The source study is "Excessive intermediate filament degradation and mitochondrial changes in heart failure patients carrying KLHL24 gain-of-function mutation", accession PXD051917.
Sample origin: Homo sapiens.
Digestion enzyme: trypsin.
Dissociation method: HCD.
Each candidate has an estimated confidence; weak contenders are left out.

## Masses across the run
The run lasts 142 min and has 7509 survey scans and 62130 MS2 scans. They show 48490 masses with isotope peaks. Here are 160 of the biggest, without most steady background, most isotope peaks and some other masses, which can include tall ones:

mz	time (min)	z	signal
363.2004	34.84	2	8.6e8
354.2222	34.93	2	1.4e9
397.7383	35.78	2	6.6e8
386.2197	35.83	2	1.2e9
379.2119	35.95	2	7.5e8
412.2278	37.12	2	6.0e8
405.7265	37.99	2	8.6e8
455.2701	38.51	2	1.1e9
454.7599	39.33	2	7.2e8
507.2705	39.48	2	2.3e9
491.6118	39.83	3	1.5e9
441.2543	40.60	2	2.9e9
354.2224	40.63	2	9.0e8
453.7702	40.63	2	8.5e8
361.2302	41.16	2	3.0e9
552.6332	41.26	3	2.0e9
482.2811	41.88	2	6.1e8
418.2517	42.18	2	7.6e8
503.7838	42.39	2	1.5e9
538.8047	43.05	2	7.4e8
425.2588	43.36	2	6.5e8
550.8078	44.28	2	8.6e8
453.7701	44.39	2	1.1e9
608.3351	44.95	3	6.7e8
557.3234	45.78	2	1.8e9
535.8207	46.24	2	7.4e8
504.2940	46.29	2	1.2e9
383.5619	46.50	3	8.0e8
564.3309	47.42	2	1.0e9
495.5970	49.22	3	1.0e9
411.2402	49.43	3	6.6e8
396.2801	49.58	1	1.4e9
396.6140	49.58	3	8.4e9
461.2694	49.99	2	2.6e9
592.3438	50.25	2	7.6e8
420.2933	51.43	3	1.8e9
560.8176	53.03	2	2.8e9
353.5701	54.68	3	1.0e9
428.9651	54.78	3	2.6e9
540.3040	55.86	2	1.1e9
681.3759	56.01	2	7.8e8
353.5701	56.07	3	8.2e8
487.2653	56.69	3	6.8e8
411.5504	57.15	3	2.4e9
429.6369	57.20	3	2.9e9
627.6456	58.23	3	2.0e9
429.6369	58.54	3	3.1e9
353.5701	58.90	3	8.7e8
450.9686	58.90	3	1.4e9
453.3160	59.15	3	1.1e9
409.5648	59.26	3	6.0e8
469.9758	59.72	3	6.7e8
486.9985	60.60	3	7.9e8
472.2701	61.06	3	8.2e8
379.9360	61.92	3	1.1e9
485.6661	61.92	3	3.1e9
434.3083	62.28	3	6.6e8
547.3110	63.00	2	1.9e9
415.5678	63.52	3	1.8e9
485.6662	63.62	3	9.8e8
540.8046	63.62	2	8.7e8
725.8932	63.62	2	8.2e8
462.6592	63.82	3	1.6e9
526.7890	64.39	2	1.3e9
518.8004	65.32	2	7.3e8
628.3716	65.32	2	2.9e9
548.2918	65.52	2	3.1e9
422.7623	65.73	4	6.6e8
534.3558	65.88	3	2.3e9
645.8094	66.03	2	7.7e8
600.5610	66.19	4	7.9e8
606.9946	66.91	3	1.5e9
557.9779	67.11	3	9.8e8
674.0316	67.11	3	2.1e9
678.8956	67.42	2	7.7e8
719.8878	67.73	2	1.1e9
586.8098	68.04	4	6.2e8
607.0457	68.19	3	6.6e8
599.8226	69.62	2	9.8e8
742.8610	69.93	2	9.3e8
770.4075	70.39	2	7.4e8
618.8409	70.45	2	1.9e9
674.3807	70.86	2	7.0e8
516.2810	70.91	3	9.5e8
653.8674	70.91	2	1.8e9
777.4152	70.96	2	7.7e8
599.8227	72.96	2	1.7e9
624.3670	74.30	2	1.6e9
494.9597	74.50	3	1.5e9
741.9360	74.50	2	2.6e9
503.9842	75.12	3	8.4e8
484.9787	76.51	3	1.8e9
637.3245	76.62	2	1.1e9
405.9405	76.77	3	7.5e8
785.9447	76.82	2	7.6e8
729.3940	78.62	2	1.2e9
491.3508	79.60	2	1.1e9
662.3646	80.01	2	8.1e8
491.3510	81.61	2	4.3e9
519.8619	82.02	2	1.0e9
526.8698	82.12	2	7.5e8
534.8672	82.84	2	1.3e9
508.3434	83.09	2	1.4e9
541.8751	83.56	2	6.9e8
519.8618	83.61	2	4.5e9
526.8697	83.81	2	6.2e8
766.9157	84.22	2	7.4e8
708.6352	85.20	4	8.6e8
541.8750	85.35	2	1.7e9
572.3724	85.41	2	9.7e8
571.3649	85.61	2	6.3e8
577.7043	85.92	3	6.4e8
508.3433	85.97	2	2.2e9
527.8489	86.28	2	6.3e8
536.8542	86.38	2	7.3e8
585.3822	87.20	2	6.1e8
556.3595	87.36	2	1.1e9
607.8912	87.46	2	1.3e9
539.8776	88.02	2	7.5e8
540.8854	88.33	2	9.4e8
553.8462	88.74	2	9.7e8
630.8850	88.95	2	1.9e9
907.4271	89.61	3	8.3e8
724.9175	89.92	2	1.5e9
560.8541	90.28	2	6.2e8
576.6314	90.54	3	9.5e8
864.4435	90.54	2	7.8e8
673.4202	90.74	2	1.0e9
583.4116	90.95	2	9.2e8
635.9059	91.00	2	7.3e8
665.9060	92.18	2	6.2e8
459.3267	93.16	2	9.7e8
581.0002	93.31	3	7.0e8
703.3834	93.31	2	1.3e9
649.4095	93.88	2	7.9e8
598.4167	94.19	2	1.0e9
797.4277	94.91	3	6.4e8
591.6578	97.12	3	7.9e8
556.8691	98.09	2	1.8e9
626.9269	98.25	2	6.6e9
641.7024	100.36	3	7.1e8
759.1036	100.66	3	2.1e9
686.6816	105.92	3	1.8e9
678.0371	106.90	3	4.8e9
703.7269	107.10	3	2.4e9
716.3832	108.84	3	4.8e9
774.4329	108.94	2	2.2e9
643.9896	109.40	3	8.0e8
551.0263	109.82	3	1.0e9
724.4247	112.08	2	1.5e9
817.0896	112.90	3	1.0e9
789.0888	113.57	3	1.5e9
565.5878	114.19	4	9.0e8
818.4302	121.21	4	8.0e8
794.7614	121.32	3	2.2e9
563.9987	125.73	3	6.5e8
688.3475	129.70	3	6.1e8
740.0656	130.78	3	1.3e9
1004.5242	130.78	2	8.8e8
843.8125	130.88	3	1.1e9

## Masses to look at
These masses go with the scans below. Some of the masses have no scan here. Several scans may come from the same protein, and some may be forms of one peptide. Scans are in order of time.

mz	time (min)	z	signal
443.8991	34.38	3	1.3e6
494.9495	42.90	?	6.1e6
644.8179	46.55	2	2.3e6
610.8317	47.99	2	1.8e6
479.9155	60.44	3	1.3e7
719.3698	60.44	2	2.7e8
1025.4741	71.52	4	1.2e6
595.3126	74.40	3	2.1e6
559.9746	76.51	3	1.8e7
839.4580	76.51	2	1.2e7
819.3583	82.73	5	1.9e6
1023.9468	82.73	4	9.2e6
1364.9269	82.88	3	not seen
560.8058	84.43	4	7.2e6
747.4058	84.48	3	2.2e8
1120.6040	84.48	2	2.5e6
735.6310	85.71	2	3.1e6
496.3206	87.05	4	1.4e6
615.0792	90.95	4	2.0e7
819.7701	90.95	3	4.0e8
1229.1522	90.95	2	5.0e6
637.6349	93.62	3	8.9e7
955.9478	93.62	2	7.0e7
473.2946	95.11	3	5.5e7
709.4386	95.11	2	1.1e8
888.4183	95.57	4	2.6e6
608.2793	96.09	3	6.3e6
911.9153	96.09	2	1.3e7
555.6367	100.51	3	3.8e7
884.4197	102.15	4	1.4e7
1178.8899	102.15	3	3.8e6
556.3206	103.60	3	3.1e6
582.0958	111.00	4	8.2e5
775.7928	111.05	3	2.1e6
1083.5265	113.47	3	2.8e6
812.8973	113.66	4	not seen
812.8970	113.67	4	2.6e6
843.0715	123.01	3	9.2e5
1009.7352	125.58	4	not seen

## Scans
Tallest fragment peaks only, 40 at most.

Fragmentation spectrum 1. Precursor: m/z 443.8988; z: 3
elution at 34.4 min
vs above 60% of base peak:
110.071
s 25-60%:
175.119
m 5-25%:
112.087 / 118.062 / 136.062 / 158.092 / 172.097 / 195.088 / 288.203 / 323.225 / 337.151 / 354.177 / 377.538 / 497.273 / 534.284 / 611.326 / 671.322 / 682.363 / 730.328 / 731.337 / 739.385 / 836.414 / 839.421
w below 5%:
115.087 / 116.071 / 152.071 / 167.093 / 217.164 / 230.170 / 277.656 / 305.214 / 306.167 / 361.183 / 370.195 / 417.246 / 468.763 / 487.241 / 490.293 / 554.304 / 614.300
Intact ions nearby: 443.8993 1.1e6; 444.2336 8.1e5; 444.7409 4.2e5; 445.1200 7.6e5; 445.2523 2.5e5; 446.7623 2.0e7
Marked peaks: no assignments
Ranking: unidentified

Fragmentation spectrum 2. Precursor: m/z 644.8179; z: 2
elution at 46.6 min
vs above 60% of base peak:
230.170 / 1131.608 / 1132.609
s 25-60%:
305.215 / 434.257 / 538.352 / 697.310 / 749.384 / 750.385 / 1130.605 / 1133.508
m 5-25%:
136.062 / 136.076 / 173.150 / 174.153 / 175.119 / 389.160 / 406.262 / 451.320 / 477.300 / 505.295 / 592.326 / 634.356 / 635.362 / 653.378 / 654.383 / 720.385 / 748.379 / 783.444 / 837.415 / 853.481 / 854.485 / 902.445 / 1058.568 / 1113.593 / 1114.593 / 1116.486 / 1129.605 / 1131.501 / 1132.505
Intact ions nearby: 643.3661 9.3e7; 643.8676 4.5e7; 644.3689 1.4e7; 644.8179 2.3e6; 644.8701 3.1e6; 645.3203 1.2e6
Marked peaks:
m/z 175.119: y1
m/z 697.310: y5
m/z 477.300: b2
m/z 592.326: b3
m/z 720.385: b4
m/z 389.160: y3-NH3
m/z 136.076: imm Y
m/z 305.215: whole tag
Ranking:
1) [TMTpro]-ATDQYC[Carbamidomethyl]AR: fairly confident
Protein: Conserved oligomeric Golgi complex subunit 1 (COG1, Q8WTW3)

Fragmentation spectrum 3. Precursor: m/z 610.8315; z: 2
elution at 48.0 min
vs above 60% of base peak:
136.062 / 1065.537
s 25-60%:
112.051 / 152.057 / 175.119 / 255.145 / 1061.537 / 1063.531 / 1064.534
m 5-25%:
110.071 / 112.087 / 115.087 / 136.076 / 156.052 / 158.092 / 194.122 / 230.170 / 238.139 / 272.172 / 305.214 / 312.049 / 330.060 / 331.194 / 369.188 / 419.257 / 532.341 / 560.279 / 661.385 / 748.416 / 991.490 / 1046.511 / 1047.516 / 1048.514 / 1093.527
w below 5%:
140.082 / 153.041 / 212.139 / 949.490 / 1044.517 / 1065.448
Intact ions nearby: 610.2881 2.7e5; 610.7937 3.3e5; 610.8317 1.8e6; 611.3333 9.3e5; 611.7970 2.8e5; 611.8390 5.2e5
Marked peaks:
m/z 175.119: y1
m/z 272.172: y2
m/z 560.279: y5
m/z 419.257: b1
m/z 532.341: b2
m/z 661.385: b3
m/z 748.416: b4
m/z 949.490: b6
m/z 158.092: y1-NH3
m/z 255.145: y2-NH3
m/z 369.188: y3-NH3
m/z 112.087: imm R-NH3
m/z 305.214: whole tag
Ranking:
1) [TMTpro]-NLESSNPR: confident
Protein: Laminin subunit gamma-1 (LAMC1, P11047)

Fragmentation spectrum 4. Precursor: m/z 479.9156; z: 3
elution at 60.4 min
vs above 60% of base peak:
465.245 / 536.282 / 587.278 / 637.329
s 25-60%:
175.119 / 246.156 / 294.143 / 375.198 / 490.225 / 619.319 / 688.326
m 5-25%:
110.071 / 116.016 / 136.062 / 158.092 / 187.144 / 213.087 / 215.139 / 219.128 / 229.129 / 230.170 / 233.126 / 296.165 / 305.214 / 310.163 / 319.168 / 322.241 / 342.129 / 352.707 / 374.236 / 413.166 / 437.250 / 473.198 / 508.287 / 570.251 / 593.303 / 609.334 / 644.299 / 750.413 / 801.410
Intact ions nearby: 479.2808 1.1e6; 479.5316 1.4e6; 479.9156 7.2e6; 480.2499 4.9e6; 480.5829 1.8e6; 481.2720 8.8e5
Marked peaks:
m/z 175.119: y1
m/z 246.156: y2
m/z 375.198: y3
m/z 490.225: y4
m/z 587.278: y5
m/z 294.143: y5(2+)
m/z 688.326: y6
m/z 801.410: y7
m/z 465.245: b1
m/z 536.282: b2
m/z 637.329: b3
m/z 750.413: b4
m/z 158.092: y1-NH3
m/z 229.129: y2-NH3
m/z 473.198: y4-NH3
m/z 570.251: y5-NH3
m/z 619.319: b3-H2O
m/z 437.250: a1
m/z 508.287: a2
m/z 609.334: a3
m/z 187.144: int TI-CO
m/z 213.087: int PD
m/z 215.139: int TI
m/z 342.129: int PDE
m/z 413.166: int PDEA
m/z 305.214: whole tag
Ranking:
1) [TMTpro]-C[Carbamidomethyl]ATITPDEAR: confident
Protein: Isocitrate dehydrogenase [NADP], mitochondrial (IDH2, P48735)

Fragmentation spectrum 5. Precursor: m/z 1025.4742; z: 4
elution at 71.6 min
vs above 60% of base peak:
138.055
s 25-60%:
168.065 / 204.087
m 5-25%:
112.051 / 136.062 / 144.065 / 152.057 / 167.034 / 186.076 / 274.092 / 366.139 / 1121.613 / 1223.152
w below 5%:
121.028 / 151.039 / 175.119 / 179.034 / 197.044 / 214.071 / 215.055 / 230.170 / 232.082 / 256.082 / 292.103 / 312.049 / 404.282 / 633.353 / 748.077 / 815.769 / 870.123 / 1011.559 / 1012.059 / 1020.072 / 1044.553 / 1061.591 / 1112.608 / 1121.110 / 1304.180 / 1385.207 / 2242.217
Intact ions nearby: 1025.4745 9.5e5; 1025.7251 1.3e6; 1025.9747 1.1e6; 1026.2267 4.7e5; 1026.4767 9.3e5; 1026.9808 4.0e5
Marked peaks:
m/z 175.119: y1
m/z 404.282: b1
m/z 633.353: b3
m/z 138.055: HexNAc fragment
m/z 144.065: HexNAc fragment
m/z 168.065: HexNAc-2H2O
m/z 186.076: HexNAc-H2O
m/z 204.087: HexNAc
m/z 274.092: NeuAc-H2O
m/z 292.103: NeuAc
m/z 366.139: HexHexNAc
m/z 748.077: Y1(3+)
m/z 815.769: Y2(3+)
m/z 1020.072: Y0(2+)
m/z 1121.613: Y1(2+)
m/z 1223.152: Y2(2+)
m/z 1304.180: Y3(2+)
m/z 1385.207: Y4(2+)
m/z 2242.217: Y1
Ranking:
1) [TMTpro]-VNDNK[TMTpro]TAAEEALR plus an N-glycan near 2060 Da; its composition is open: fairly confident
Protein: Laminin subunit gamma-1 (LAMC1, P11047)

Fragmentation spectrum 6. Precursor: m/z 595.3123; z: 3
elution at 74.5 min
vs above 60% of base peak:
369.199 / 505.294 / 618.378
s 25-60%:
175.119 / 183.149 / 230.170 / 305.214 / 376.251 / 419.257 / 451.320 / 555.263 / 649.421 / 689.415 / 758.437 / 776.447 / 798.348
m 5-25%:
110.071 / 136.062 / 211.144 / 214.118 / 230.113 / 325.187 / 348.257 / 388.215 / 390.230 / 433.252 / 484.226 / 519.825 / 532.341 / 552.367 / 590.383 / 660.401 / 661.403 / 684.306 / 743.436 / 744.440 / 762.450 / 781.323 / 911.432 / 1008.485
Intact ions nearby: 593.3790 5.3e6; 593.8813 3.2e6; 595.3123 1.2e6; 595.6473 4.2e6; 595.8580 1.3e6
Marked peaks:
m/z 175.119: y1
m/z 369.199: y3
m/z 484.226: y4
m/z 555.263: y5
m/z 684.306: y6
m/z 798.348: y7
m/z 911.432: y8
m/z 1008.485: y9
m/z 376.251: b1
m/z 505.294: b2
m/z 618.378: b3
m/z 689.415: b4
m/z 776.447: b5
m/z 781.323: y7-NH3
m/z 758.437: b5-H2O
m/z 348.257: a1
m/z 590.383: a3
m/z 183.149: int PL-CO
m/z 211.144: int PL
m/z 325.187: int PLN
m/z 110.071: imm H
m/z 305.214: whole tag
Ranking:
1) [TMTpro]-AELASPLNEADGHR: confident
Protein: BBSome complex member BBS2 (BBS2, Q9BXC9)

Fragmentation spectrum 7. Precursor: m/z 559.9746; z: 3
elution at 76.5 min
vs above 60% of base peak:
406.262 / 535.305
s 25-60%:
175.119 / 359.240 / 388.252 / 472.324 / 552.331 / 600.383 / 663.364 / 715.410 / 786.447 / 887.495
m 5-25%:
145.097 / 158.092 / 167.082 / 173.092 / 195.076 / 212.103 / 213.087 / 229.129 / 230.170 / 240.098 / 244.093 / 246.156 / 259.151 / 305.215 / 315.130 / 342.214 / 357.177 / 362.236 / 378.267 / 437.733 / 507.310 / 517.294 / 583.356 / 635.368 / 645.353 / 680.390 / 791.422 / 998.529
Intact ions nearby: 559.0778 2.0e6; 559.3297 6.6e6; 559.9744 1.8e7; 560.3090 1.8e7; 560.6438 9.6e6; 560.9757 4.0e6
Marked peaks:
m/z 175.119: y1
m/z 246.156: y2
m/z 359.240: y3
m/z 472.324: y4
m/z 600.383: y5
m/z 715.410: y6
m/z 786.447: y7
m/z 887.495: y8
m/z 406.262: b1
m/z 535.305: b2
m/z 663.364: b3
m/z 791.422: b4
m/z 158.092: y1-NH3
m/z 229.129: y2-NH3
m/z 342.214: y3-NH3
m/z 583.356: y5-NH3
m/z 998.529: y9-NH3
m/z 517.294: b2-H2O
m/z 645.353: b3-H2O
m/z 378.267: a1
m/z 507.310: a2
m/z 635.368: a3
m/z 145.097: int TA-CO
m/z 173.092: int TA
m/z 244.093: int DQ
m/z 315.130: int ADQ
m/z 357.177: int DQL
m/z 305.215: whole tag
Ranking:
1) [TMTpro]-TEQQTADQLLAR: confident
Protein: Laminin subunit gamma-1 (LAMC1, P11047)

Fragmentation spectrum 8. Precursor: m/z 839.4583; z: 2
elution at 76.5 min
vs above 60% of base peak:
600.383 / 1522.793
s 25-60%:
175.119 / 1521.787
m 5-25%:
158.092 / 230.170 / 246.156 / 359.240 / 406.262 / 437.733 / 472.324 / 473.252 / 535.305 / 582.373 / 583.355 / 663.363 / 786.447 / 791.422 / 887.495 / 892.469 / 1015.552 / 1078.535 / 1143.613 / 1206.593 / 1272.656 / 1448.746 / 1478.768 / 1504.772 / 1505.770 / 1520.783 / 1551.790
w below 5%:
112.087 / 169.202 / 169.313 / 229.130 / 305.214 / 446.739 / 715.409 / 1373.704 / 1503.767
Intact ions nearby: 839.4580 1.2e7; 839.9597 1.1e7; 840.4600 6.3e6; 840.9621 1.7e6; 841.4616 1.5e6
The same neutral mass as scan 7, in a different charge state and at about the same time. Recurring here: scan 7's y1, y2, y3, y4, y5, y6, y7 and y8.
Marked peaks:
m/z 175.119: y1
m/z 246.156: y2
m/z 359.240: y3
m/z 472.324: y4
m/z 600.383: y5
m/z 715.409: y6
m/z 786.447: y7
m/z 887.495: y8
m/z 1015.552: y9
m/z 1143.613: y10
m/z 1272.656: y11
m/z 406.262: b1
m/z 535.305: b2
m/z 663.363: b3
m/z 791.422: b4
m/z 892.469: b5
m/z 1078.535: b7
m/z 1206.593: b8
m/z 158.092: y1-NH3
m/z 229.130: y2-NH3
m/z 583.355: y5-NH3
m/z 112.087: imm R-NH3
m/z 305.214: whole tag
Ranking:
1) [TMTpro]-TEQQTADQLLAR: confident
Protein: Laminin subunit gamma-1 (LAMC1, P11047)

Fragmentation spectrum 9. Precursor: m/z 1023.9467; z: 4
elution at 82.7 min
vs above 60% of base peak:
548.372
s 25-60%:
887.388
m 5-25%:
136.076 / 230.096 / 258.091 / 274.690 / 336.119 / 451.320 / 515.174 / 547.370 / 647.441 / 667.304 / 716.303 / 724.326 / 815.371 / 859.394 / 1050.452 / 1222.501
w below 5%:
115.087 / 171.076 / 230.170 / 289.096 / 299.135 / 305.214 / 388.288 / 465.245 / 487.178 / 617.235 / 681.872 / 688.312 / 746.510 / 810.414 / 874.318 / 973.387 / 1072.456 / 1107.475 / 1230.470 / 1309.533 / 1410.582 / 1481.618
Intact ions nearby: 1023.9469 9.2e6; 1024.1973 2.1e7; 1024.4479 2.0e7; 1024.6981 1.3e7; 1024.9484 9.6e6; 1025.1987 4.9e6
Marked peaks:
m/z 451.320: y1
m/z 548.372: y2
m/z 274.690: y2(2+)
m/z 647.441: y3
m/z 746.510: y4
m/z 681.872: y11(2+)
m/z 810.414: y13(2+)
m/z 465.245: b1
m/z 667.304: b3
m/z 724.326: b4
m/z 887.388: b5
m/z 1050.452: b6
m/z 1107.475: b7
m/z 1222.501: b8
m/z 1309.533: b9
m/z 1410.582: b10
m/z 1481.618: b11
m/z 859.394: a5
m/z 230.096: int PC[Carbamidomethyl]-CO
m/z 258.091: int PC[Carbamidomethyl]
m/z 289.096: int C[Carbamidomethyl]Q
m/z 299.135: int PGGS
m/z 336.119: int DGY
m/z 515.174: int PC[Carbamidomethyl]PC[Carbamidomethyl]
m/z 136.076: imm Y
m/z 305.214: whole tag
Ranking:
1) [TMTpro]-C[Carbamidomethyl]SDGYYGDSTAGTSSDC[Carbamidomethyl]QPC[Carbamidomethyl]PC[Carbamidomethyl]PGGSSC[Carbamidomethyl]AVVPK[TMTpro]: confident
Protein: Laminin subunit gamma-1 (LAMC1, P11047)

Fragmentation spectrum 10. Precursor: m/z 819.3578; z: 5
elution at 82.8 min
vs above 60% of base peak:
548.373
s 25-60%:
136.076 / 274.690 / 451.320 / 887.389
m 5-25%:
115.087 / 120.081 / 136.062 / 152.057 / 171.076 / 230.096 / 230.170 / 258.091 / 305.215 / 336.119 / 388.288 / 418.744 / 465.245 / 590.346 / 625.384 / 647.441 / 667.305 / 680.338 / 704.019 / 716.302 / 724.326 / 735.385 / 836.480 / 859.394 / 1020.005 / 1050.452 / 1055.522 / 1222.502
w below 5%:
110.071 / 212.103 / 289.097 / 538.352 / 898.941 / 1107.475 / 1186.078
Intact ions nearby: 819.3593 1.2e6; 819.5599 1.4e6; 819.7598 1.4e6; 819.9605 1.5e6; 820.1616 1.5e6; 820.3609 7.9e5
The same neutral mass as scan 9, at another charge and at about the same time. Shared peaks include scan 9's b5, b6, b7, b8, y1, y2, y2(2+) and y3.
Marked peaks:
m/z 451.320: y1
m/z 548.373: y2
m/z 274.690: y2(2+)
m/z 647.441: y3
m/z 465.245: b1
m/z 667.305: b3
m/z 724.326: b4
m/z 887.389: b5
m/z 1050.452: b6
m/z 1107.475: b7
m/z 1222.502: b8
m/z 859.394: a5
m/z 212.103: int PGG
m/z 230.096: int PC[Carbamidomethyl]-CO
m/z 258.091: int PC[Carbamidomethyl]
m/z 289.097: int C[Carbamidomethyl]Q
m/z 336.119: int DGY
m/z 136.076: imm Y
m/z 305.215: whole tag
Ranking:
1) [TMTpro]-C[Carbamidomethyl]SDGYYGDSTAGTSSDC[Carbamidomethyl]QPC[Carbamidomethyl]PC[Carbamidomethyl]PGGSSC[Carbamidomethyl]AVVPK[TMTpro]: fairly confident
Protein: Laminin subunit gamma-1 (LAMC1, P11047)

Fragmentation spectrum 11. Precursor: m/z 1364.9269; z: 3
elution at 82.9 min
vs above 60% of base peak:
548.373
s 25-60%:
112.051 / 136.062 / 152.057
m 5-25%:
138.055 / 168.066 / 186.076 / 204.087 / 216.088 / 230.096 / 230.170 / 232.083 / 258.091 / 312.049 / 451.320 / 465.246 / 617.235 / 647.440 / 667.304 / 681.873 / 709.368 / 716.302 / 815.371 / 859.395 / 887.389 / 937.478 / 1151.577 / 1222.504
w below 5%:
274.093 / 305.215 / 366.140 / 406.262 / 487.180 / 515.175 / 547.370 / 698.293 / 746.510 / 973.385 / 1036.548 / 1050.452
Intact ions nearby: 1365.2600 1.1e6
The same neutral mass as scan 9, at another charge and at about the same time. Shared peaks include scan 9's b5, b6, b8, y1, y2, y3, y4 and y11(2+).
Marked peaks:
m/z 451.320: y1
m/z 548.373: y2
m/z 647.440: y3
m/z 746.510: y4
m/z 681.873: y11(2+)
m/z 465.246: b1
m/z 667.304: b3
m/z 887.389: b5
m/z 1050.452: b6
m/z 1222.504: b8
m/z 859.395: a5
m/z 515.175: int PC[Carbamidomethyl]PC[Carbamidomethyl]
m/z 305.215: whole tag
Ranking:
1) [TMTpro]-C[Carbamidomethyl]SDGYYGDSTAGTSSDC[Carbamidomethyl]QPC[Carbamidomethyl]PC[Carbamidomethyl]PGGSSC[Carbamidomethyl]AVVPK[TMTpro]: fairly confident
Protein: Laminin subunit gamma-1 (LAMC1, P11047)

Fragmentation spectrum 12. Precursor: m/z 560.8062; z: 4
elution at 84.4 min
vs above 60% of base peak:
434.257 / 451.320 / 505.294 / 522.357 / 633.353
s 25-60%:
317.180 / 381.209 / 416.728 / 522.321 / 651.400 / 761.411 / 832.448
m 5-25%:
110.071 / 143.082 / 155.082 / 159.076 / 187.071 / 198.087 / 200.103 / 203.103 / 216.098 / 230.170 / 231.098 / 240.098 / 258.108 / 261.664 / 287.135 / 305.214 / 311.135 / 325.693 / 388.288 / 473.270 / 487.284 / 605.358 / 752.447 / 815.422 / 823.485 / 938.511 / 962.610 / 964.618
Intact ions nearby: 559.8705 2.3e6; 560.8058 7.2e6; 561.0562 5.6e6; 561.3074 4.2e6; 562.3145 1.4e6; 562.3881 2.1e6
Marked peaks:
m/z 451.320: y1
m/z 522.357: y2
m/z 651.400: y3
m/z 752.447: y4
m/z 823.485: y5
m/z 938.511: y6
m/z 434.257: b1
m/z 505.294: b2
m/z 633.353: b3
m/z 761.411: b4
m/z 832.448: b5
m/z 487.284: b2-H2O
m/z 815.422: b5-NH3
m/z 605.358: a3
m/z 143.082: int AA
m/z 159.076: int SA
m/z 187.071: int AD
m/z 198.087: int GSA-H2O
m/z 200.103: int AQ
m/z 203.103: int TE-CO
m/z 216.098: int GSA
m/z 231.098: int TE
m/z 258.108: int AAD
m/z 287.135: int GSAA
m/z 305.214: whole tag
Ranking:
1) [TMTpro]-EAQQALGSAAADATEAK[TMTpro]: confident
Protein: Laminin subunit gamma-1 (LAMC1, P11047)

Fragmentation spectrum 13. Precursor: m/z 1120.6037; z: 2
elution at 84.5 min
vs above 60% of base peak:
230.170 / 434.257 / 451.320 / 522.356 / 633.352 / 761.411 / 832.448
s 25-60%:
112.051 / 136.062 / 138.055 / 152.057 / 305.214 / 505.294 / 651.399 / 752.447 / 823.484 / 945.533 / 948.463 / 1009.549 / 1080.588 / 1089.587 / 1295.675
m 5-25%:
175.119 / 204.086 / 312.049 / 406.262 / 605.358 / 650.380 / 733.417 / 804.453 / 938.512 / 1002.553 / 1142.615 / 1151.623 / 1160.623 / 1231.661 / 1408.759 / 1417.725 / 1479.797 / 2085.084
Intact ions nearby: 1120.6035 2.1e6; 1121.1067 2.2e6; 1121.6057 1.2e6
The same neutral mass as scan 12, at another charge and at about the same time. Recurring here: that scan's b4, b5, y1, y2, y3, y4, y5 and y6.
Marked peaks:
m/z 451.320: y1
m/z 522.356: y2
m/z 651.399: y3
m/z 752.447: y4
m/z 823.484: y5
m/z 938.512: y6
m/z 1009.549: y7
m/z 1080.588: y8
m/z 1151.623: y9
m/z 1295.675: y11
m/z 1408.759: y12
m/z 1479.797: y13
m/z 434.257: b1
m/z 505.294: b2
m/z 633.352: b3
m/z 761.411: b4
m/z 832.448: b5
m/z 945.533: b6
m/z 1002.553: b7
m/z 1089.587: b8
m/z 1160.623: b9
m/z 1231.661: b10
m/z 1417.725: b12
m/z 1142.615: b9-H2O
m/z 406.262: a1
m/z 605.358: a3
m/z 733.417: a4
m/z 804.453: a5
m/z 305.214: whole tag
Ranking:
1) [TMTpro]-EAQQALGSAAADATEAK[TMTpro]: confident
Protein: Laminin subunit gamma-1 (LAMC1, P11047)

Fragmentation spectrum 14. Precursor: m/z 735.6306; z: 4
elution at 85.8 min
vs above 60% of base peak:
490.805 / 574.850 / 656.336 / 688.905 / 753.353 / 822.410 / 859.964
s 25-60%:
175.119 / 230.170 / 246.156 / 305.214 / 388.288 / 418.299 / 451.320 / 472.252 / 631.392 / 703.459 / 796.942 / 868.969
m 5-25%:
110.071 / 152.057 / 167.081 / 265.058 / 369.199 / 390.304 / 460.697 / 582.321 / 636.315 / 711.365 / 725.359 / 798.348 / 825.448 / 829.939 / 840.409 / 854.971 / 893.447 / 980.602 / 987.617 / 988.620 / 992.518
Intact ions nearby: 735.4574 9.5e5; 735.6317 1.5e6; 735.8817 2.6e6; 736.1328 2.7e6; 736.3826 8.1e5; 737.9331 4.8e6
Marked peaks:
m/z 175.119: y1
m/z 369.199: y3
m/z 798.348: y7
m/z 582.321: b2
m/z 711.365: b3
m/z 840.409: b4
m/z 110.071: imm H
m/z 305.214: whole tag
Ranking:
1) [TMTpro]-NYEENAK[TMTpro]AELASPLNEADGHR as its M+3 isotope: tentative
2) [TMTpro]-NYEEN[Deamidated]AK[TMTpro]AELASPLNEADGHR as its M+2 isotope: doubtful
Either deamidation, or the instrument picked a heavier isotope.
Protein: BBSome complex member BBS2 (BBS2, Q9BXC9), if the peptide is right

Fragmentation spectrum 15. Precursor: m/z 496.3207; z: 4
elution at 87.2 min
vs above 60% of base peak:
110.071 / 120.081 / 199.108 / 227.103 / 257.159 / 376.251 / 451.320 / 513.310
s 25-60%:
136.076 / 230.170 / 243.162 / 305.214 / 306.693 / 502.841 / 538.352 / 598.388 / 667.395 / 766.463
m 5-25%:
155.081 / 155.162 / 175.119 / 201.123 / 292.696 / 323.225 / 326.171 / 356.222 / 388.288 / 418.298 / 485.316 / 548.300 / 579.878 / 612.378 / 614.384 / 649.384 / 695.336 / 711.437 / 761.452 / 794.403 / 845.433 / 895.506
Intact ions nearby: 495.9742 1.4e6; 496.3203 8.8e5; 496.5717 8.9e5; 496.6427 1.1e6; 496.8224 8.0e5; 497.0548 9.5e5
Marked peaks: no assignments
Ranking: not identified

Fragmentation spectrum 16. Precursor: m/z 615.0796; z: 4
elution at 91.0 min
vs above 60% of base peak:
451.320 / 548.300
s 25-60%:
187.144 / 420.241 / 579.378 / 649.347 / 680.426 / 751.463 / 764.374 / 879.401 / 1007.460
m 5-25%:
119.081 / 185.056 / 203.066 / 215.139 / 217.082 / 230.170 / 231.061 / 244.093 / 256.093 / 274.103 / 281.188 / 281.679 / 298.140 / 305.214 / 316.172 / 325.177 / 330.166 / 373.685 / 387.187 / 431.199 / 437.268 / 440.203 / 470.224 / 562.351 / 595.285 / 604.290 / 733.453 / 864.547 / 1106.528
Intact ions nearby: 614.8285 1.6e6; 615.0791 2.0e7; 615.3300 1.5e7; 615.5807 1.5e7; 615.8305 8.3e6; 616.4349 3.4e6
Marked peaks:
m/z 451.320: y1
m/z 579.378: y2
m/z 680.426: y3
m/z 751.463: y4
m/z 864.547: y5
m/z 420.241: b1
m/z 548.300: b2
m/z 649.347: b3
m/z 764.374: b4
m/z 879.401: b5
m/z 1007.460: b6
m/z 1106.528: b7
m/z 562.351: y2-NH3
m/z 281.679: y2-NH3(2+)
m/z 733.453: y4-H2O
m/z 185.056: int DS-H2O
m/z 187.144: int TI-CO
m/z 203.066: int DS
m/z 215.139: int TI
m/z 217.082: int TD
m/z 231.061: int DD
m/z 244.093: int DQ
m/z 256.093: int DSA-H2O
m/z 274.103: int DSA
m/z 330.166: int TID
m/z 387.187: int IDSA
m/z 305.214: whole tag
Ranking:
1) [TMTpro]-DQTDDQVTIDSALATQK[TMTpro]: confident
Protein: Isocitrate dehydrogenase [NADP], mitochondrial (IDH2, P48735)

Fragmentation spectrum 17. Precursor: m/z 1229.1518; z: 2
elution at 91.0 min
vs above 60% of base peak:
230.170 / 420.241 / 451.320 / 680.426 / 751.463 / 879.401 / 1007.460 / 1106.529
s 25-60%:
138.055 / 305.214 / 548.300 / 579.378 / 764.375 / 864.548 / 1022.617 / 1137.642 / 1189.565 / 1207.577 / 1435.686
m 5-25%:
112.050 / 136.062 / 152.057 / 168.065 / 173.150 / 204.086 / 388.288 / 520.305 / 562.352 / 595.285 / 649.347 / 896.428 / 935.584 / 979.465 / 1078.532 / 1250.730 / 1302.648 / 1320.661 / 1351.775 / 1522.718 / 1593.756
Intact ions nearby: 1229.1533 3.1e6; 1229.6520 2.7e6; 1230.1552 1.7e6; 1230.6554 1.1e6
Same neutral mass as scan 16, at another charge and at about the same time. Shared peaks include scan 16's b5, b6, b7, y1, y2, y3, y4 and y5.
Marked peaks:
m/z 451.320: y1
m/z 579.378: y2
m/z 680.426: y3
m/z 751.463: y4
m/z 864.548: y5
m/z 935.584: y6
m/z 1022.617: y7
m/z 1137.642: y8
m/z 1250.730: y9
m/z 1351.775: y10
m/z 420.241: b1
m/z 548.300: b2
m/z 649.347: b3
m/z 764.375: b4
m/z 879.401: b5
m/z 1007.460: b6
m/z 1106.529: b7
m/z 1207.577: b8
m/z 1320.661: b9
m/z 1435.686: b10
m/z 1522.718: b11
m/z 1593.756: b12
m/z 562.352: y2-NH3
m/z 1189.565: b8-H2O
m/z 1302.648: b9-H2O
m/z 520.305: a2
m/z 979.465: a6
m/z 1078.532: a7
m/z 305.214: whole tag
Ranking:
1) [TMTpro]-DQTDDQVTIDSALATQK[TMTpro]: confident
Protein: Isocitrate dehydrogenase [NADP], mitochondrial (IDH2, P48735)

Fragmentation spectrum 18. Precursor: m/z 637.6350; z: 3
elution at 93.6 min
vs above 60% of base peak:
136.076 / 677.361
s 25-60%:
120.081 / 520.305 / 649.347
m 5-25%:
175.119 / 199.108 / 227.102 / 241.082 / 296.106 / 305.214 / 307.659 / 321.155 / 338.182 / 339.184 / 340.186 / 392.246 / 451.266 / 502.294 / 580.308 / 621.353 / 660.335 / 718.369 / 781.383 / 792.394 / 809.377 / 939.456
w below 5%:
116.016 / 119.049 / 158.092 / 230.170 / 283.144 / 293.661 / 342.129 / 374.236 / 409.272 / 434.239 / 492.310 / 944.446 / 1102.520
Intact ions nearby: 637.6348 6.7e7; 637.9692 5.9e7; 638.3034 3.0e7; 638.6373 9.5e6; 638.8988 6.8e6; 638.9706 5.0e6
Marked peaks:
m/z 175.119: y1
m/z 338.182: y2
m/z 451.266: y3
m/z 580.308: y4
m/z 677.361: y5
m/z 339.184: y5(2+)
m/z 792.394: y6
m/z 939.456: y7
m/z 1102.520: y8
m/z 392.246: b1
m/z 520.305: b2
m/z 649.347: b3
m/z 809.377: b4
m/z 158.092: y1-NH3
m/z 321.155: y2-NH3
m/z 434.239: y3-NH3
m/z 660.335: y5-NH3
m/z 502.294: b2-H2O
m/z 492.310: a2
m/z 621.353: a3
m/z 781.383: a4
m/z 199.108: int PE-CO
m/z 227.102: int PE
m/z 340.186: int PEL
m/z 342.129: int DPE
m/z 120.081: imm F
m/z 136.076: imm Y
m/z 305.214: whole tag
Ranking:
1) [TMTpro]-SQEC[Carbamidomethyl]YFDPELYR: confident
Protein: Laminin subunit gamma-1 (LAMC1, P11047)

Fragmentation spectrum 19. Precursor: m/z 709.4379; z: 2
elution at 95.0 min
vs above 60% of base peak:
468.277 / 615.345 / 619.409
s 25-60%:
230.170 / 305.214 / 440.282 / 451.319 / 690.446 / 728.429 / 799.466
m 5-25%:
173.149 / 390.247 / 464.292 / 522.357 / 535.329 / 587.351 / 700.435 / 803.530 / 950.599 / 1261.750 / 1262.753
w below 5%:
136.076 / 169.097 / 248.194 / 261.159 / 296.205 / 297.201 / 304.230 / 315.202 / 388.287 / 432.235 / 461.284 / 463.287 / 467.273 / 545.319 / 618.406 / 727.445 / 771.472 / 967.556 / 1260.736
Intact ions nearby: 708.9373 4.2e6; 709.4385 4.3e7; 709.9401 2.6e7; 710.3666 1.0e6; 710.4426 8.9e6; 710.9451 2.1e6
Marked peaks:
m/z 451.319: y1
m/z 522.357: y2
m/z 619.409: y3
m/z 690.446: y4
m/z 803.530: y5
m/z 950.599: y6
m/z 468.277: b1
m/z 615.345: b2
m/z 728.429: b3
m/z 799.466: b4
m/z 967.556: b6
m/z 440.282: a1
m/z 587.351: a2
m/z 771.472: a4
m/z 700.435: precursor-H2O(2+)
m/z 169.097: int AP
m/z 261.159: int FI
m/z 136.076: imm Y
m/z 305.214: whole tag
Ranking:
1) [TMTpro]-YFIAPAK[TMTpro]: confident
Protein: Laminin subunit gamma-1 (LAMC1, P11047)

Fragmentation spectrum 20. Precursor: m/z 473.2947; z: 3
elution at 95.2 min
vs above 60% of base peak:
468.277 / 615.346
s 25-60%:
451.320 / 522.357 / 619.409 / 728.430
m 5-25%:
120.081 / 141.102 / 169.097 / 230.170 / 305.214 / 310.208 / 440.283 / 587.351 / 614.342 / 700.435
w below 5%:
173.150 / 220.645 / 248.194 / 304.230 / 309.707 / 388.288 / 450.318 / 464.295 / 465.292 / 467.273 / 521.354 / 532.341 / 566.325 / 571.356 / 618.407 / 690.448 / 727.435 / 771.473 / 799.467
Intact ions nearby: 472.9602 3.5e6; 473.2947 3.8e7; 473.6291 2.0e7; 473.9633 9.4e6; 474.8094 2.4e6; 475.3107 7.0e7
Same neutral mass as scan 19, at another charge and at about the same time. Recurring here: that scan's b1, b2, b3, b4, y1, y2, y3 and y4.
Marked peaks:
m/z 451.320: y1
m/z 522.357: y2
m/z 619.409: y3
m/z 310.208: y3(2+)
m/z 690.448: y4
m/z 468.277: b1
m/z 615.346: b2
m/z 728.430: b3
m/z 799.467: b4
m/z 440.283: a1
m/z 587.351: a2
m/z 700.435: a3
m/z 771.473: a4
m/z 141.102: int AP-CO
m/z 169.097: int AP
m/z 120.081: imm F
m/z 305.214: whole tag
Ranking:
1) [TMTpro]-YFIAPAK[TMTpro]: confident
Protein: Laminin subunit gamma-1 (LAMC1, P11047)

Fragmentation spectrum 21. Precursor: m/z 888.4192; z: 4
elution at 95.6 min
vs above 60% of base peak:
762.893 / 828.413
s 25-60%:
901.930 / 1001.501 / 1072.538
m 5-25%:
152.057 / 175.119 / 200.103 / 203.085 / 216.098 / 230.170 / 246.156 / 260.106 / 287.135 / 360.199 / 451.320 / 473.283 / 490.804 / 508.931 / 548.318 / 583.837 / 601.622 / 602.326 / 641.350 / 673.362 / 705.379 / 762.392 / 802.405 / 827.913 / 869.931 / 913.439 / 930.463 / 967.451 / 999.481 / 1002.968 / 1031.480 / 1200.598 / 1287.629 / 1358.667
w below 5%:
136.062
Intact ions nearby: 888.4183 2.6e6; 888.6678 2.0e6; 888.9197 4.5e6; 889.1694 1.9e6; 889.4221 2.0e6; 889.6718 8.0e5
Marked peaks:
m/z 175.119: y1
m/z 246.156: y2
m/z 360.199: y3
m/z 473.283: y4
m/z 602.326: y5
m/z 673.362: y6
m/z 802.405: y7
m/z 930.463: y8
m/z 1001.501: y9
m/z 1072.538: y10
m/z 1200.598: y11
m/z 1287.629: y12
m/z 1358.667: y13
m/z 490.804: b3(2+)
m/z 548.318: b4(2+)
m/z 583.837: b5(2+)
m/z 641.350: b6(2+)
m/z 705.379: b7(2+)
m/z 762.893: b8(2+)
m/z 828.413: b9(2+)
m/z 901.930: b10(2+)
m/z 967.451: b11(2+)
m/z 1002.968: b12(2+)
m/z 1031.480: b13(2+)
m/z 913.439: y8-NH3
m/z 200.103: int QA
m/z 203.085: int MA
m/z 216.098: int SQ
m/z 260.106: int MAG
m/z 287.135: int ASQ
Ranking:
1) [TMTpro]-K[TMTpro]QDDADQDMM[Oxidation]MAGMASQAAQEAEINAR: leaning
2) [TMTpro]-K[TMTpro]QDDADQDMMM[Oxidation]AGMASQAAQEAEINAR: doubtful
3) [TMTpro]-K[TMTpro]QDDADQDM[Oxidation]MMAGMASQAAQEAEINAR: doubtful
The fragments leave the site open.
Protein: Laminin subunit gamma-1 (LAMC1, P11047)

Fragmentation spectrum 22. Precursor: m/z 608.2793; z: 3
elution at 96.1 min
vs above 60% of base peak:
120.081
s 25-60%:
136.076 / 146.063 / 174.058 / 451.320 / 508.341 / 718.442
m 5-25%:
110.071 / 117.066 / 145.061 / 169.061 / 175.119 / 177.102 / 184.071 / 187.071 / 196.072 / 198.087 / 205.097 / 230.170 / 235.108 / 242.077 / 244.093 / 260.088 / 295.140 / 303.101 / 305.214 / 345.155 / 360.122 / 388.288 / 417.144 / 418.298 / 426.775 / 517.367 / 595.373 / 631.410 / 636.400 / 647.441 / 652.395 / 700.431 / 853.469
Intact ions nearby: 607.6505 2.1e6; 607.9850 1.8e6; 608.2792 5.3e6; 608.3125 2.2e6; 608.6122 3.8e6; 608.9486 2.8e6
Marked peaks:
m/z 451.320: y1
m/z 508.341: y2
m/z 595.373: y3
m/z 652.395: y4
m/z 853.469: y7
m/z 174.058: b1
m/z 303.101: b2
m/z 360.122: b3
m/z 417.144: b4
m/z 146.063: a1
m/z 117.066: int GS-CO
m/z 145.061: int GS
m/z 169.061: int EG-H2O
m/z 177.102: int GF-CO
m/z 187.071: int EG
m/z 205.097: int GF
m/z 242.077: int GSD-H2O
m/z 244.093: int EGG
m/z 260.088: int GSD
m/z 120.081: imm F
m/z 305.214: whole tag
Ranking:
1) [Acetyl]-MEGGFGSDFGGSGSGK[TMTpro]: confident
Protein: Mitochondrial import inner membrane translocase subunit Tim13 (TIMM13, Q9Y5L4)

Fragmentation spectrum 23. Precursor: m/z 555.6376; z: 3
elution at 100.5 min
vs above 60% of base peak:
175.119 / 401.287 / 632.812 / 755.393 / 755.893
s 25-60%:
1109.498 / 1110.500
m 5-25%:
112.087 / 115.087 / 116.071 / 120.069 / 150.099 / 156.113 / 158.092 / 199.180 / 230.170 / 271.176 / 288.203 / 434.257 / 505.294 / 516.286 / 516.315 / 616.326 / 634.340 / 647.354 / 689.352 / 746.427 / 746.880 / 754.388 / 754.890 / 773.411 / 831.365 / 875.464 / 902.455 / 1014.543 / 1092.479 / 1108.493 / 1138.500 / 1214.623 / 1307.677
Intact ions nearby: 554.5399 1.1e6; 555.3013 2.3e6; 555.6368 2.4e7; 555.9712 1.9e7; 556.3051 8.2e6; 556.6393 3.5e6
Marked peaks:
m/z 175.119: y1
m/z 288.203: y2
m/z 401.287: y3
m/z 516.315: y4
m/z 647.354: y5
m/z 746.427: y6
m/z 875.464: y7
m/z 516.286: y8(2+)
m/z 616.326: y10(2+)
m/z 434.257: b1
m/z 505.294: b2
m/z 634.340: b3
m/z 632.812: b8(2+)
m/z 689.352: b9(2+)
m/z 158.092: y1-NH3
m/z 271.176: y2-NH3
m/z 1014.543: y8-NH3
m/z 1214.623: y10-NH3
m/z 773.411: b4-NH3
m/z 902.455: b5-NH3
m/z 112.087: imm R-NH3
Ranking:
1) [TMTpro]-EAEREVMDLLR: confident
Protein: Laminin subunit gamma-1 (LAMC1, P11047)

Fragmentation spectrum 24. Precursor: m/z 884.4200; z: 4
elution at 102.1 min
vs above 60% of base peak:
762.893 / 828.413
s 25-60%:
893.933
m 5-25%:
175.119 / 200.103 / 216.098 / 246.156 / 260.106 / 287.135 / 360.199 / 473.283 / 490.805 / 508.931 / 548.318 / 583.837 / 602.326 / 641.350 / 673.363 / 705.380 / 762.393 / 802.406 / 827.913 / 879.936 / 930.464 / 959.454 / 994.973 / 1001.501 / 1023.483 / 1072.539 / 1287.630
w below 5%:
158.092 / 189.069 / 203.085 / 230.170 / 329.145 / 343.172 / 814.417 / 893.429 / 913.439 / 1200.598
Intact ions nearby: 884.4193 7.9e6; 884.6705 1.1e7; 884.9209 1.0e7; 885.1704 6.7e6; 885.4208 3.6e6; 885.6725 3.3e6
Marked peaks:
m/z 175.119: y1
m/z 246.156: y2
m/z 360.199: y3
m/z 473.283: y4
m/z 602.326: y5
m/z 673.363: y6
m/z 802.406: y7
m/z 930.464: y8
m/z 1001.501: y9
m/z 1072.539: y10
m/z 1200.598: y11
m/z 1287.630: y12
m/z 490.805: b3(2+)
m/z 548.318: b4(2+)
m/z 583.837: b5(2+)
m/z 641.350: b6(2+)
m/z 705.380: b7(2+)
m/z 762.893: b8(2+)
m/z 828.413: b9(2+)
m/z 893.933: b10(2+)
m/z 959.454: b11(2+)
m/z 994.973: b12(2+)
m/z 1023.483: b13(2+)
m/z 158.092: y1-NH3
m/z 343.172: y3-NH3
m/z 913.439: y8-NH3
m/z 189.069: int GM
m/z 200.103: int QA
m/z 203.085: int MA
m/z 216.098: int SQ
m/z 260.106: int MAG
m/z 287.135: int ASQ
m/z 329.145: int AQE
Ranking:
1) [TMTpro]-K[TMTpro]QDDADQDMMMAGMASQAAQEAEINAR: confident
Protein: Laminin subunit gamma-1 (LAMC1, P11047)

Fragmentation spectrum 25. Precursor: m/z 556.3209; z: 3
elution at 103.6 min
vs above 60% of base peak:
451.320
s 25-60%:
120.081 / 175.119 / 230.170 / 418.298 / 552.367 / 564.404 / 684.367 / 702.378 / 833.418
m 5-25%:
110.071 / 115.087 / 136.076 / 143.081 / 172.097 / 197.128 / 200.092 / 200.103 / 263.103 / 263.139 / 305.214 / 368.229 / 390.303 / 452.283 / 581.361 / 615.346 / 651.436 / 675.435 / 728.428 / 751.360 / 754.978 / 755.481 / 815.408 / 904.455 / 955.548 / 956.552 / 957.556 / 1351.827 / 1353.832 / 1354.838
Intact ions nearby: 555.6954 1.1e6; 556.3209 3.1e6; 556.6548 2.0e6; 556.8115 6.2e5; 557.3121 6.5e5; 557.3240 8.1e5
Marked peaks:
m/z 451.320: y1
m/z 564.404: y2
m/z 452.283: b1
m/z 615.346: b2
m/z 702.378: b3
m/z 833.418: b4
m/z 904.455: b5
m/z 675.435: y3-NH3
m/z 684.367: b3-H2O
m/z 815.408: b4-H2O
m/z 115.087: int AA-CO
m/z 143.081: int AA
m/z 200.103: int AQ
m/z 120.081: imm F
m/z 136.076: imm Y
m/z 305.214: whole tag
Ranking:
1) [TMTpro]-FYSMAAQIK[TMTpro]: confident
Protein: Conserved oligomeric Golgi complex subunit 1 (COG1, Q8WTW3)

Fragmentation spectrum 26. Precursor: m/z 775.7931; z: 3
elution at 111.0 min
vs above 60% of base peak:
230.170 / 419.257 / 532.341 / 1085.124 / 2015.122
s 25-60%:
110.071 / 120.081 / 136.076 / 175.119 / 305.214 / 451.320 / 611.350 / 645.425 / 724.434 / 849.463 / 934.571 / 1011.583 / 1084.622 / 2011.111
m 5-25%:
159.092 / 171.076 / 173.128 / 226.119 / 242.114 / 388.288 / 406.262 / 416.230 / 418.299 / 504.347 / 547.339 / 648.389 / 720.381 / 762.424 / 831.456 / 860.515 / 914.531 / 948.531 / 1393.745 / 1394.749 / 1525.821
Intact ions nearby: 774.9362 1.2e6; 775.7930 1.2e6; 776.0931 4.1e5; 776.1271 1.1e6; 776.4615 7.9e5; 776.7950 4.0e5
Marked peaks:
m/z 451.320: y1
m/z 611.350: y2
m/z 724.434: y3
m/z 934.571: y5
m/z 419.257: b1
m/z 532.341: b2
m/z 645.425: b3
m/z 860.515: b6
m/z 504.347: a2
m/z 120.081: imm F
m/z 305.214: whole tag
Ranking:
1) [TMTpro]-NILGGTVFREPIIC[Carbamidomethyl]K[TMTpro]: confident
Protein: Isocitrate dehydrogenase [NADP], mitochondrial (IDH2, P48735)

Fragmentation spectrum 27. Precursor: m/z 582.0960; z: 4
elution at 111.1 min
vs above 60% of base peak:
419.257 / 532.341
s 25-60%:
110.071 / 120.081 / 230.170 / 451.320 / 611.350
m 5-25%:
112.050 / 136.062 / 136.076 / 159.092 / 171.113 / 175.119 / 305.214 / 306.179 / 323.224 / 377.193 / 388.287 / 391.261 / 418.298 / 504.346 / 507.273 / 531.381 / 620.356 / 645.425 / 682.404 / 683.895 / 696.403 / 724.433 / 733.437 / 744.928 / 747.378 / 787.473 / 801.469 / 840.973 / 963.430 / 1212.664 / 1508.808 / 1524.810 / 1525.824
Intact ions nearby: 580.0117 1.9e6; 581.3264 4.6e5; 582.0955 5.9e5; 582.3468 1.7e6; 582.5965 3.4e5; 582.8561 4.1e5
Same neutral mass as scan 26, in a different charge state and at about the same time. The peaks in common include that scan's b1, b2, b3, y1, y2 and y3.
Marked peaks:
m/z 451.320: y1
m/z 611.350: y2
m/z 306.179: y2(2+)
m/z 724.433: y3
m/z 683.895: y8(2+)
m/z 840.973: y12(2+)
m/z 419.257: b1
m/z 532.341: b2
m/z 645.425: b3
m/z 696.403: b10(2+)
m/z 744.928: b11(2+)
m/z 801.469: b12(2+)
m/z 391.261: a1
m/z 504.346: a2
m/z 171.113: int LG
m/z 120.081: imm F
m/z 305.214: whole tag
Ranking:
1) [TMTpro]-NILGGTVFREPIIC[Carbamidomethyl]K[TMTpro]: confident
Protein: Isocitrate dehydrogenase [NADP], mitochondrial (IDH2, P48735)

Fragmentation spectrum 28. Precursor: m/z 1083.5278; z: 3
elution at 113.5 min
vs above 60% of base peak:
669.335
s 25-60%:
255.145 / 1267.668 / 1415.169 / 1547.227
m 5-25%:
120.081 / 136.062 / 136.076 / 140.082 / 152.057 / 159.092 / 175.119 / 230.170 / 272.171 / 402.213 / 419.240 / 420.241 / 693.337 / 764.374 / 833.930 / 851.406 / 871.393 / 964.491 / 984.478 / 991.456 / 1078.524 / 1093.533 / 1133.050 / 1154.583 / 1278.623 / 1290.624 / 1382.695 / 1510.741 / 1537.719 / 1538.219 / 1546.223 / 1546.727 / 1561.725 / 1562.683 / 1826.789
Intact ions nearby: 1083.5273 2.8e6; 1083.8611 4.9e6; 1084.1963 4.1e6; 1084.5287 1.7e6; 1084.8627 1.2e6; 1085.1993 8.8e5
Marked peaks:
m/z 175.119: y1
m/z 272.171: y2
m/z 419.240: y3
m/z 669.335: y5
m/z 871.393: y7
m/z 984.478: y8
m/z 1154.583: y10
m/z 1267.668: y11
m/z 1382.695: y12
m/z 1510.741: y13
m/z 833.930: y14(2+)
m/z 1078.524: y18(2+)
m/z 1278.623: y22(2+)
m/z 1415.169: y25(2+)
m/z 420.241: b1
m/z 693.337: b4
m/z 764.374: b5
m/z 851.406: b6
m/z 964.491: b7
m/z 1093.533: b8
m/z 991.456: b15(2+)
m/z 1133.050: b18(2+)
m/z 1290.624: b21(2+)
m/z 1537.719: b25(2+)
m/z 255.145: y2-NH3
m/z 402.213: y3-NH3
m/z 120.081: imm F
m/z 136.076: imm Y
m/z 159.092: imm W
m/z 1538.219: b25(2+)+i
Ranking:
1) [TMTpro]-DGSEASLEWSSERQDIAVISDSYFPR: confident
Protein: Laminin subunit gamma-1 (LAMC1, P11047)

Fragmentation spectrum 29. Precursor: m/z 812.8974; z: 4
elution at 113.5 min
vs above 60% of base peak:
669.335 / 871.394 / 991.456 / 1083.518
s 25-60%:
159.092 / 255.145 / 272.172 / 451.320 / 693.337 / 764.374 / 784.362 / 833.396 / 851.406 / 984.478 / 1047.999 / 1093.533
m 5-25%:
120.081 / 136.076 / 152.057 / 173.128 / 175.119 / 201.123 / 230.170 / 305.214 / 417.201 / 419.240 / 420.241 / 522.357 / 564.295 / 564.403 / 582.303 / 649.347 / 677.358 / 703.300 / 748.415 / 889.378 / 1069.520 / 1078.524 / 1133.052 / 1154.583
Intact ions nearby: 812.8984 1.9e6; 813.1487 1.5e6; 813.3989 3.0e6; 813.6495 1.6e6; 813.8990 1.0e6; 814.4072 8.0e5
Same neutral mass as scan 28, in a different charge state and at about the same time. The peaks in common include scan 28's y1, y2, y3, y5, y7, y8, y10 and y18(2+).
Marked peaks:
m/z 175.119: y1
m/z 272.172: y2
m/z 419.240: y3
m/z 582.303: y4
m/z 669.335: y5
m/z 784.362: y6
m/z 871.394: y7
m/z 984.478: y8
m/z 1154.583: y10
m/z 1078.524: y18(2+)
m/z 420.241: b1
m/z 564.295: b3
m/z 693.337: b4
m/z 764.374: b5
m/z 851.406: b6
m/z 1093.533: b8
m/z 991.456: b15(2+)
m/z 1047.999: b16(2+)
m/z 1083.518: b17(2+)
m/z 1133.052: b18(2+)
m/z 255.145: y2-NH3
m/z 1069.520: y18-H2O(2+)
m/z 833.396: b6-H2O
m/z 173.128: int SL-CO
m/z 201.123: int SL
m/z 120.081: imm F
m/z 136.076: imm Y
m/z 159.092: imm W
m/z 305.214: whole tag
Ranking:
1) [TMTpro]-DGSEASLEWSSERQDIAVISDSYFPR: confident
Protein: Laminin subunit gamma-1 (LAMC1, P11047)

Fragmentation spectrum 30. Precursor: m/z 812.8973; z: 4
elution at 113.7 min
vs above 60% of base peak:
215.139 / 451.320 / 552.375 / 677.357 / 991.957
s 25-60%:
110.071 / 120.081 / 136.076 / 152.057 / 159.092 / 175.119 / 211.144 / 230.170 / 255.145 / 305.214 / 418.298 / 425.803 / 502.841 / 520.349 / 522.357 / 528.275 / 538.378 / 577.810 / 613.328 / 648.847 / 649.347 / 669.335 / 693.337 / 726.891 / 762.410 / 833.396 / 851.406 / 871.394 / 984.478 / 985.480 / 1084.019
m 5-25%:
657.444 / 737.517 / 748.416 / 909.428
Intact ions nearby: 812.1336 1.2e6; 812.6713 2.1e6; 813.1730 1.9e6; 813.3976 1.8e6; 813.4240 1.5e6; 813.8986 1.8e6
Same precursor as scan 29 and at about the same time. The peaks in common include that scan's b4, b6, y1, y5, y7 and y8.
Marked peaks:
m/z 175.119: y1
m/z 669.335: y5
m/z 871.394: y7
m/z 984.478: y8
m/z 985.480: y17(2+)
m/z 693.337: b4
m/z 851.406: b6
m/z 255.145: y2-NH3
m/z 833.396: b6-H2O
m/z 120.081: imm F
m/z 136.076: imm Y
m/z 159.092: imm W
m/z 305.214: whole tag
Ranking:
1) [TMTpro]-DGSEASLEWSSERQDIAVISDSYFPR: fairly confident
Protein: Laminin subunit gamma-1 (LAMC1, P11047)

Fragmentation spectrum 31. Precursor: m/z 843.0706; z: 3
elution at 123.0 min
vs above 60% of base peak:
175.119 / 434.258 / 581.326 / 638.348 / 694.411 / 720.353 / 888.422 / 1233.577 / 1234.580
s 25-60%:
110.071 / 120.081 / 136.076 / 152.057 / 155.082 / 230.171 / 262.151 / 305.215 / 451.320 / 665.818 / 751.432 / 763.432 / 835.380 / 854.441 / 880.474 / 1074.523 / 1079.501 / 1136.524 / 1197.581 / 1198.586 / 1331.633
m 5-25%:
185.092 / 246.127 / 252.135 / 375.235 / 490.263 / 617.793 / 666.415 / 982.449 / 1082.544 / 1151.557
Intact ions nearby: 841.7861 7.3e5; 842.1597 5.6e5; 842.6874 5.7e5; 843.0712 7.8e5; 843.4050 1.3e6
Marked peaks:
m/z 175.119: y1
m/z 262.151: y2
m/z 720.353: y6
m/z 835.380: y7
m/z 982.449: y8
m/z 1079.501: y9
m/z 1136.524: y10
m/z 1233.577: y11
m/z 665.818: y12(2+)
m/z 434.258: b1
m/z 581.326: b2
m/z 694.411: b3
m/z 854.441: b4
m/z 1082.544: b6
m/z 1197.581: b7
m/z 666.415: a3
m/z 155.082: int PG
m/z 252.135: int PPG
m/z 120.081: imm F
m/z 305.215: whole tag
m/z 1198.586: b7+i
m/z 1234.580: y11+i
Ranking:
1) [TMTpro]-EFLC[Carbamidomethyl]LDDPPGPFDSLEESR: confident
Protein: Sorting nexin-16 (SNX16, P57768)

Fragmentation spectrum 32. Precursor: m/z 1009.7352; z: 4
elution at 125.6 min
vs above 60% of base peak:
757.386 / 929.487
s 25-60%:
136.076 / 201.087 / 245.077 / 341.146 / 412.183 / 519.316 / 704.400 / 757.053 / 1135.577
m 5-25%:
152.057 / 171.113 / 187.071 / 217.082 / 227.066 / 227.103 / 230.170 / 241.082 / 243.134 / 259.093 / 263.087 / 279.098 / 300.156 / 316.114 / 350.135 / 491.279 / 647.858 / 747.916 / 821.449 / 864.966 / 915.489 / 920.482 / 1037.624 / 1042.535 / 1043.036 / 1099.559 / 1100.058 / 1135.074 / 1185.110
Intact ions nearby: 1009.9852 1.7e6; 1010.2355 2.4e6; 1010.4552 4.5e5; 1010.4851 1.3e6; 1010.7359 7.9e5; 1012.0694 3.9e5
Marked peaks:
m/z 263.087: y2
m/z 491.279: b2
m/z 1037.624: b4
m/z 519.316: b4(2+)
m/z 647.858: b6(2+)
m/z 704.400: b7(2+)
m/z 747.916: b8(2+)
m/z 821.449: b9(2+)
m/z 864.966: b10(2+)
m/z 929.487: b11(2+)
m/z 1042.535: b13(2+)
m/z 1099.559: b14(2+)
m/z 1135.074: b15(2+)
m/z 245.077: y2-H2O
m/z 920.482: b11-H2O(2+)
m/z 171.113: int AV
m/z 187.071: int DA
m/z 201.087: int AE
m/z 217.082: int SE
m/z 227.103: int EP
m/z 241.082: int EE-H2O
m/z 243.134: int EI
m/z 259.093: int EE
m/z 279.098: int YD
m/z 300.156: int EVA
m/z 316.114: int DAE
m/z 341.146: int PEN
m/z 350.135: int AYD
m/z 412.183: int PENA
m/z 136.076: imm Y
m/z 1043.036: b13(2+)+i
m/z 1100.058: b14(2+)+i
m/z 1135.577: b15(2+)+i
Ranking:
1) [TMTpro]-ADNK[TMTpro]PC[Carbamidomethyl]LSFSEPENAVSEIEVAEVAYDAEED: fairly confident
Protein: Sorting nexin-16 (SNX16, P57768)

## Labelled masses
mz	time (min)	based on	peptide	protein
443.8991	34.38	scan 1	no label	-
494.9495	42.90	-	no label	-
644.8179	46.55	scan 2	[TMTpro]-ATDQYC[Carbamidomethyl]AR	COG1
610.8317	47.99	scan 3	[TMTpro]-NLESSNPR	LAMC1
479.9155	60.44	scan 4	[TMTpro]-C[Carbamidomethyl]ATITPDEAR	IDH2
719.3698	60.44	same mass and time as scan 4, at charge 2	[TMTpro]-C[Carbamidomethyl]ATITPDEAR	IDH2
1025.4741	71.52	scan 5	[TMTpro]-VNDNK[TMTpro]TAAEEALR, glycosylated (about 2060 Da of glycan, composition uncertain)	LAMC1
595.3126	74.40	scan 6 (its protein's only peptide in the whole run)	[TMTpro]-AELASPLNEADGHR	BBS2 (rests on one peptide)
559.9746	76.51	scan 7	[TMTpro]-TEQQTADQLLAR	LAMC1
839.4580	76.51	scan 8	[TMTpro]-TEQQTADQLLAR	LAMC1
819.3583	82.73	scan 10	[TMTpro]-C[Carbamidomethyl]SDGYYGDSTAGTSSDC[Carbamidomethyl]QPC[Carbamidomethyl]PC[Carbamidomethyl]PGGSSC[Carbamidomethyl]AVVPK[TMTpro]	LAMC1
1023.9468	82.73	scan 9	[TMTpro]-C[Carbamidomethyl]SDGYYGDSTAGTSSDC[Carbamidomethyl]QPC[Carbamidomethyl]PC[Carbamidomethyl]PGGSSC[Carbamidomethyl]AVVPK[TMTpro]	LAMC1
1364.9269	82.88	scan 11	[TMTpro]-C[Carbamidomethyl]SDGYYGDSTAGTSSDC[Carbamidomethyl]QPC[Carbamidomethyl]PC[Carbamidomethyl]PGGSSC[Carbamidomethyl]AVVPK[TMTpro]	LAMC1
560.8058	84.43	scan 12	[TMTpro]-EAQQALGSAAADATEAK[TMTpro]	LAMC1
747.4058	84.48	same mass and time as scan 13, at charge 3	[TMTpro]-EAQQALGSAAADATEAK[TMTpro]	LAMC1
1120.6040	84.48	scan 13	[TMTpro]-EAQQALGSAAADATEAK[TMTpro]	LAMC1
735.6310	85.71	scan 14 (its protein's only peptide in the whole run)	[TMTpro]-NYEENAK[TMTpro]AELASPLNEADGHR as its M+3 isotope (only a guess)	BBS2, if the peptide is right (rests on one peptide)
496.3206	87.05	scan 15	no label	-
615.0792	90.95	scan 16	[TMTpro]-DQTDDQVTIDSALATQK[TMTpro]	IDH2
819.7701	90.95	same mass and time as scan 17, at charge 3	[TMTpro]-DQTDDQVTIDSALATQK[TMTpro]	IDH2
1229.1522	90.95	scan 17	[TMTpro]-DQTDDQVTIDSALATQK[TMTpro]	IDH2
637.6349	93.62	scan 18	[TMTpro]-SQEC[Carbamidomethyl]YFDPELYR	LAMC1
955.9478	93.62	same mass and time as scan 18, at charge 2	[TMTpro]-SQEC[Carbamidomethyl]YFDPELYR	LAMC1
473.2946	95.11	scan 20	[TMTpro]-YFIAPAK[TMTpro]	LAMC1
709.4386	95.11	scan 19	[TMTpro]-YFIAPAK[TMTpro]	LAMC1
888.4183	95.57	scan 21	[TMTpro]-K[TMTpro]QDDADQDMM[Oxidation]MAGMASQAAQEAEINAR (site uncertain)	LAMC1
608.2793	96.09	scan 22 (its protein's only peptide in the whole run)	[Acetyl]-MEGGFGSDFGGSGSGK[TMTpro]	TIMM13 (rests on one peptide)
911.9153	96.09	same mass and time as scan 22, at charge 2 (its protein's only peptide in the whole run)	[Acetyl]-MEGGFGSDFGGSGSGK[TMTpro]	TIMM13 (rests on one peptide)
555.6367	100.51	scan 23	[TMTpro]-EAEREVMDLLR	LAMC1
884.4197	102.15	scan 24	[TMTpro]-K[TMTpro]QDDADQDMMMAGMASQAAQEAEINAR	LAMC1
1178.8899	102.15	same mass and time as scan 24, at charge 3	[TMTpro]-K[TMTpro]QDDADQDMMMAGMASQAAQEAEINAR	LAMC1
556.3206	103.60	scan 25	[TMTpro]-FYSMAAQIK[TMTpro]	COG1
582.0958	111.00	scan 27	[TMTpro]-NILGGTVFREPIIC[Carbamidomethyl]K[TMTpro]	IDH2
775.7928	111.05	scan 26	[TMTpro]-NILGGTVFREPIIC[Carbamidomethyl]K[TMTpro]	IDH2
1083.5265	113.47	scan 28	[TMTpro]-DGSEASLEWSSERQDIAVISDSYFPR	LAMC1
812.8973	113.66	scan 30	[TMTpro]-DGSEASLEWSSERQDIAVISDSYFPR	LAMC1
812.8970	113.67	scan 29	[TMTpro]-DGSEASLEWSSERQDIAVISDSYFPR	LAMC1
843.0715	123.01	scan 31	[TMTpro]-EFLC[Carbamidomethyl]LDDPPGPFDSLEESR	SNX16
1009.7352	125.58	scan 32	[TMTpro]-ADNK[TMTpro]PC[Carbamidomethyl]LSFSEPENAVSEIEVAEVAYDAEED	SNX16

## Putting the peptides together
- Scans 2 and 25: 2 peptides of Conserved oligomeric Golgi complex subunit 1 (COG1, Q8WTW3). These scans cover residues 82-89 and 114-122 of its 980 residues.
- Scans 3, 5, 7, 8, 9, 10, 11, 12, 13, 18, 19, 20, 21, 23, 24, 28, 29 and 30: 10 peptides of Laminin subunit gamma-1 (LAMC1, P11047). These scans cover residues 348-359, 483-490, 532-564, 754-786, 1077-1087, 1330-1341, 1377-1389, 1407-1423 and 1478-1504 of its 1609 residues.
- Scans 4, 16, 17, 26 and 27: 3 peptides of Isocitrate dehydrogenase [NADP], mitochondrial (IDH2, P48735). These scans cover residues 90-106, 113-122 and 141-155 of its 452 residues.
- Scans 31 and 32: 2 peptides of Sorting nexin-16 (SNX16, P57768). These scans cover residues 209-227 and 314-344 of its 344 residues.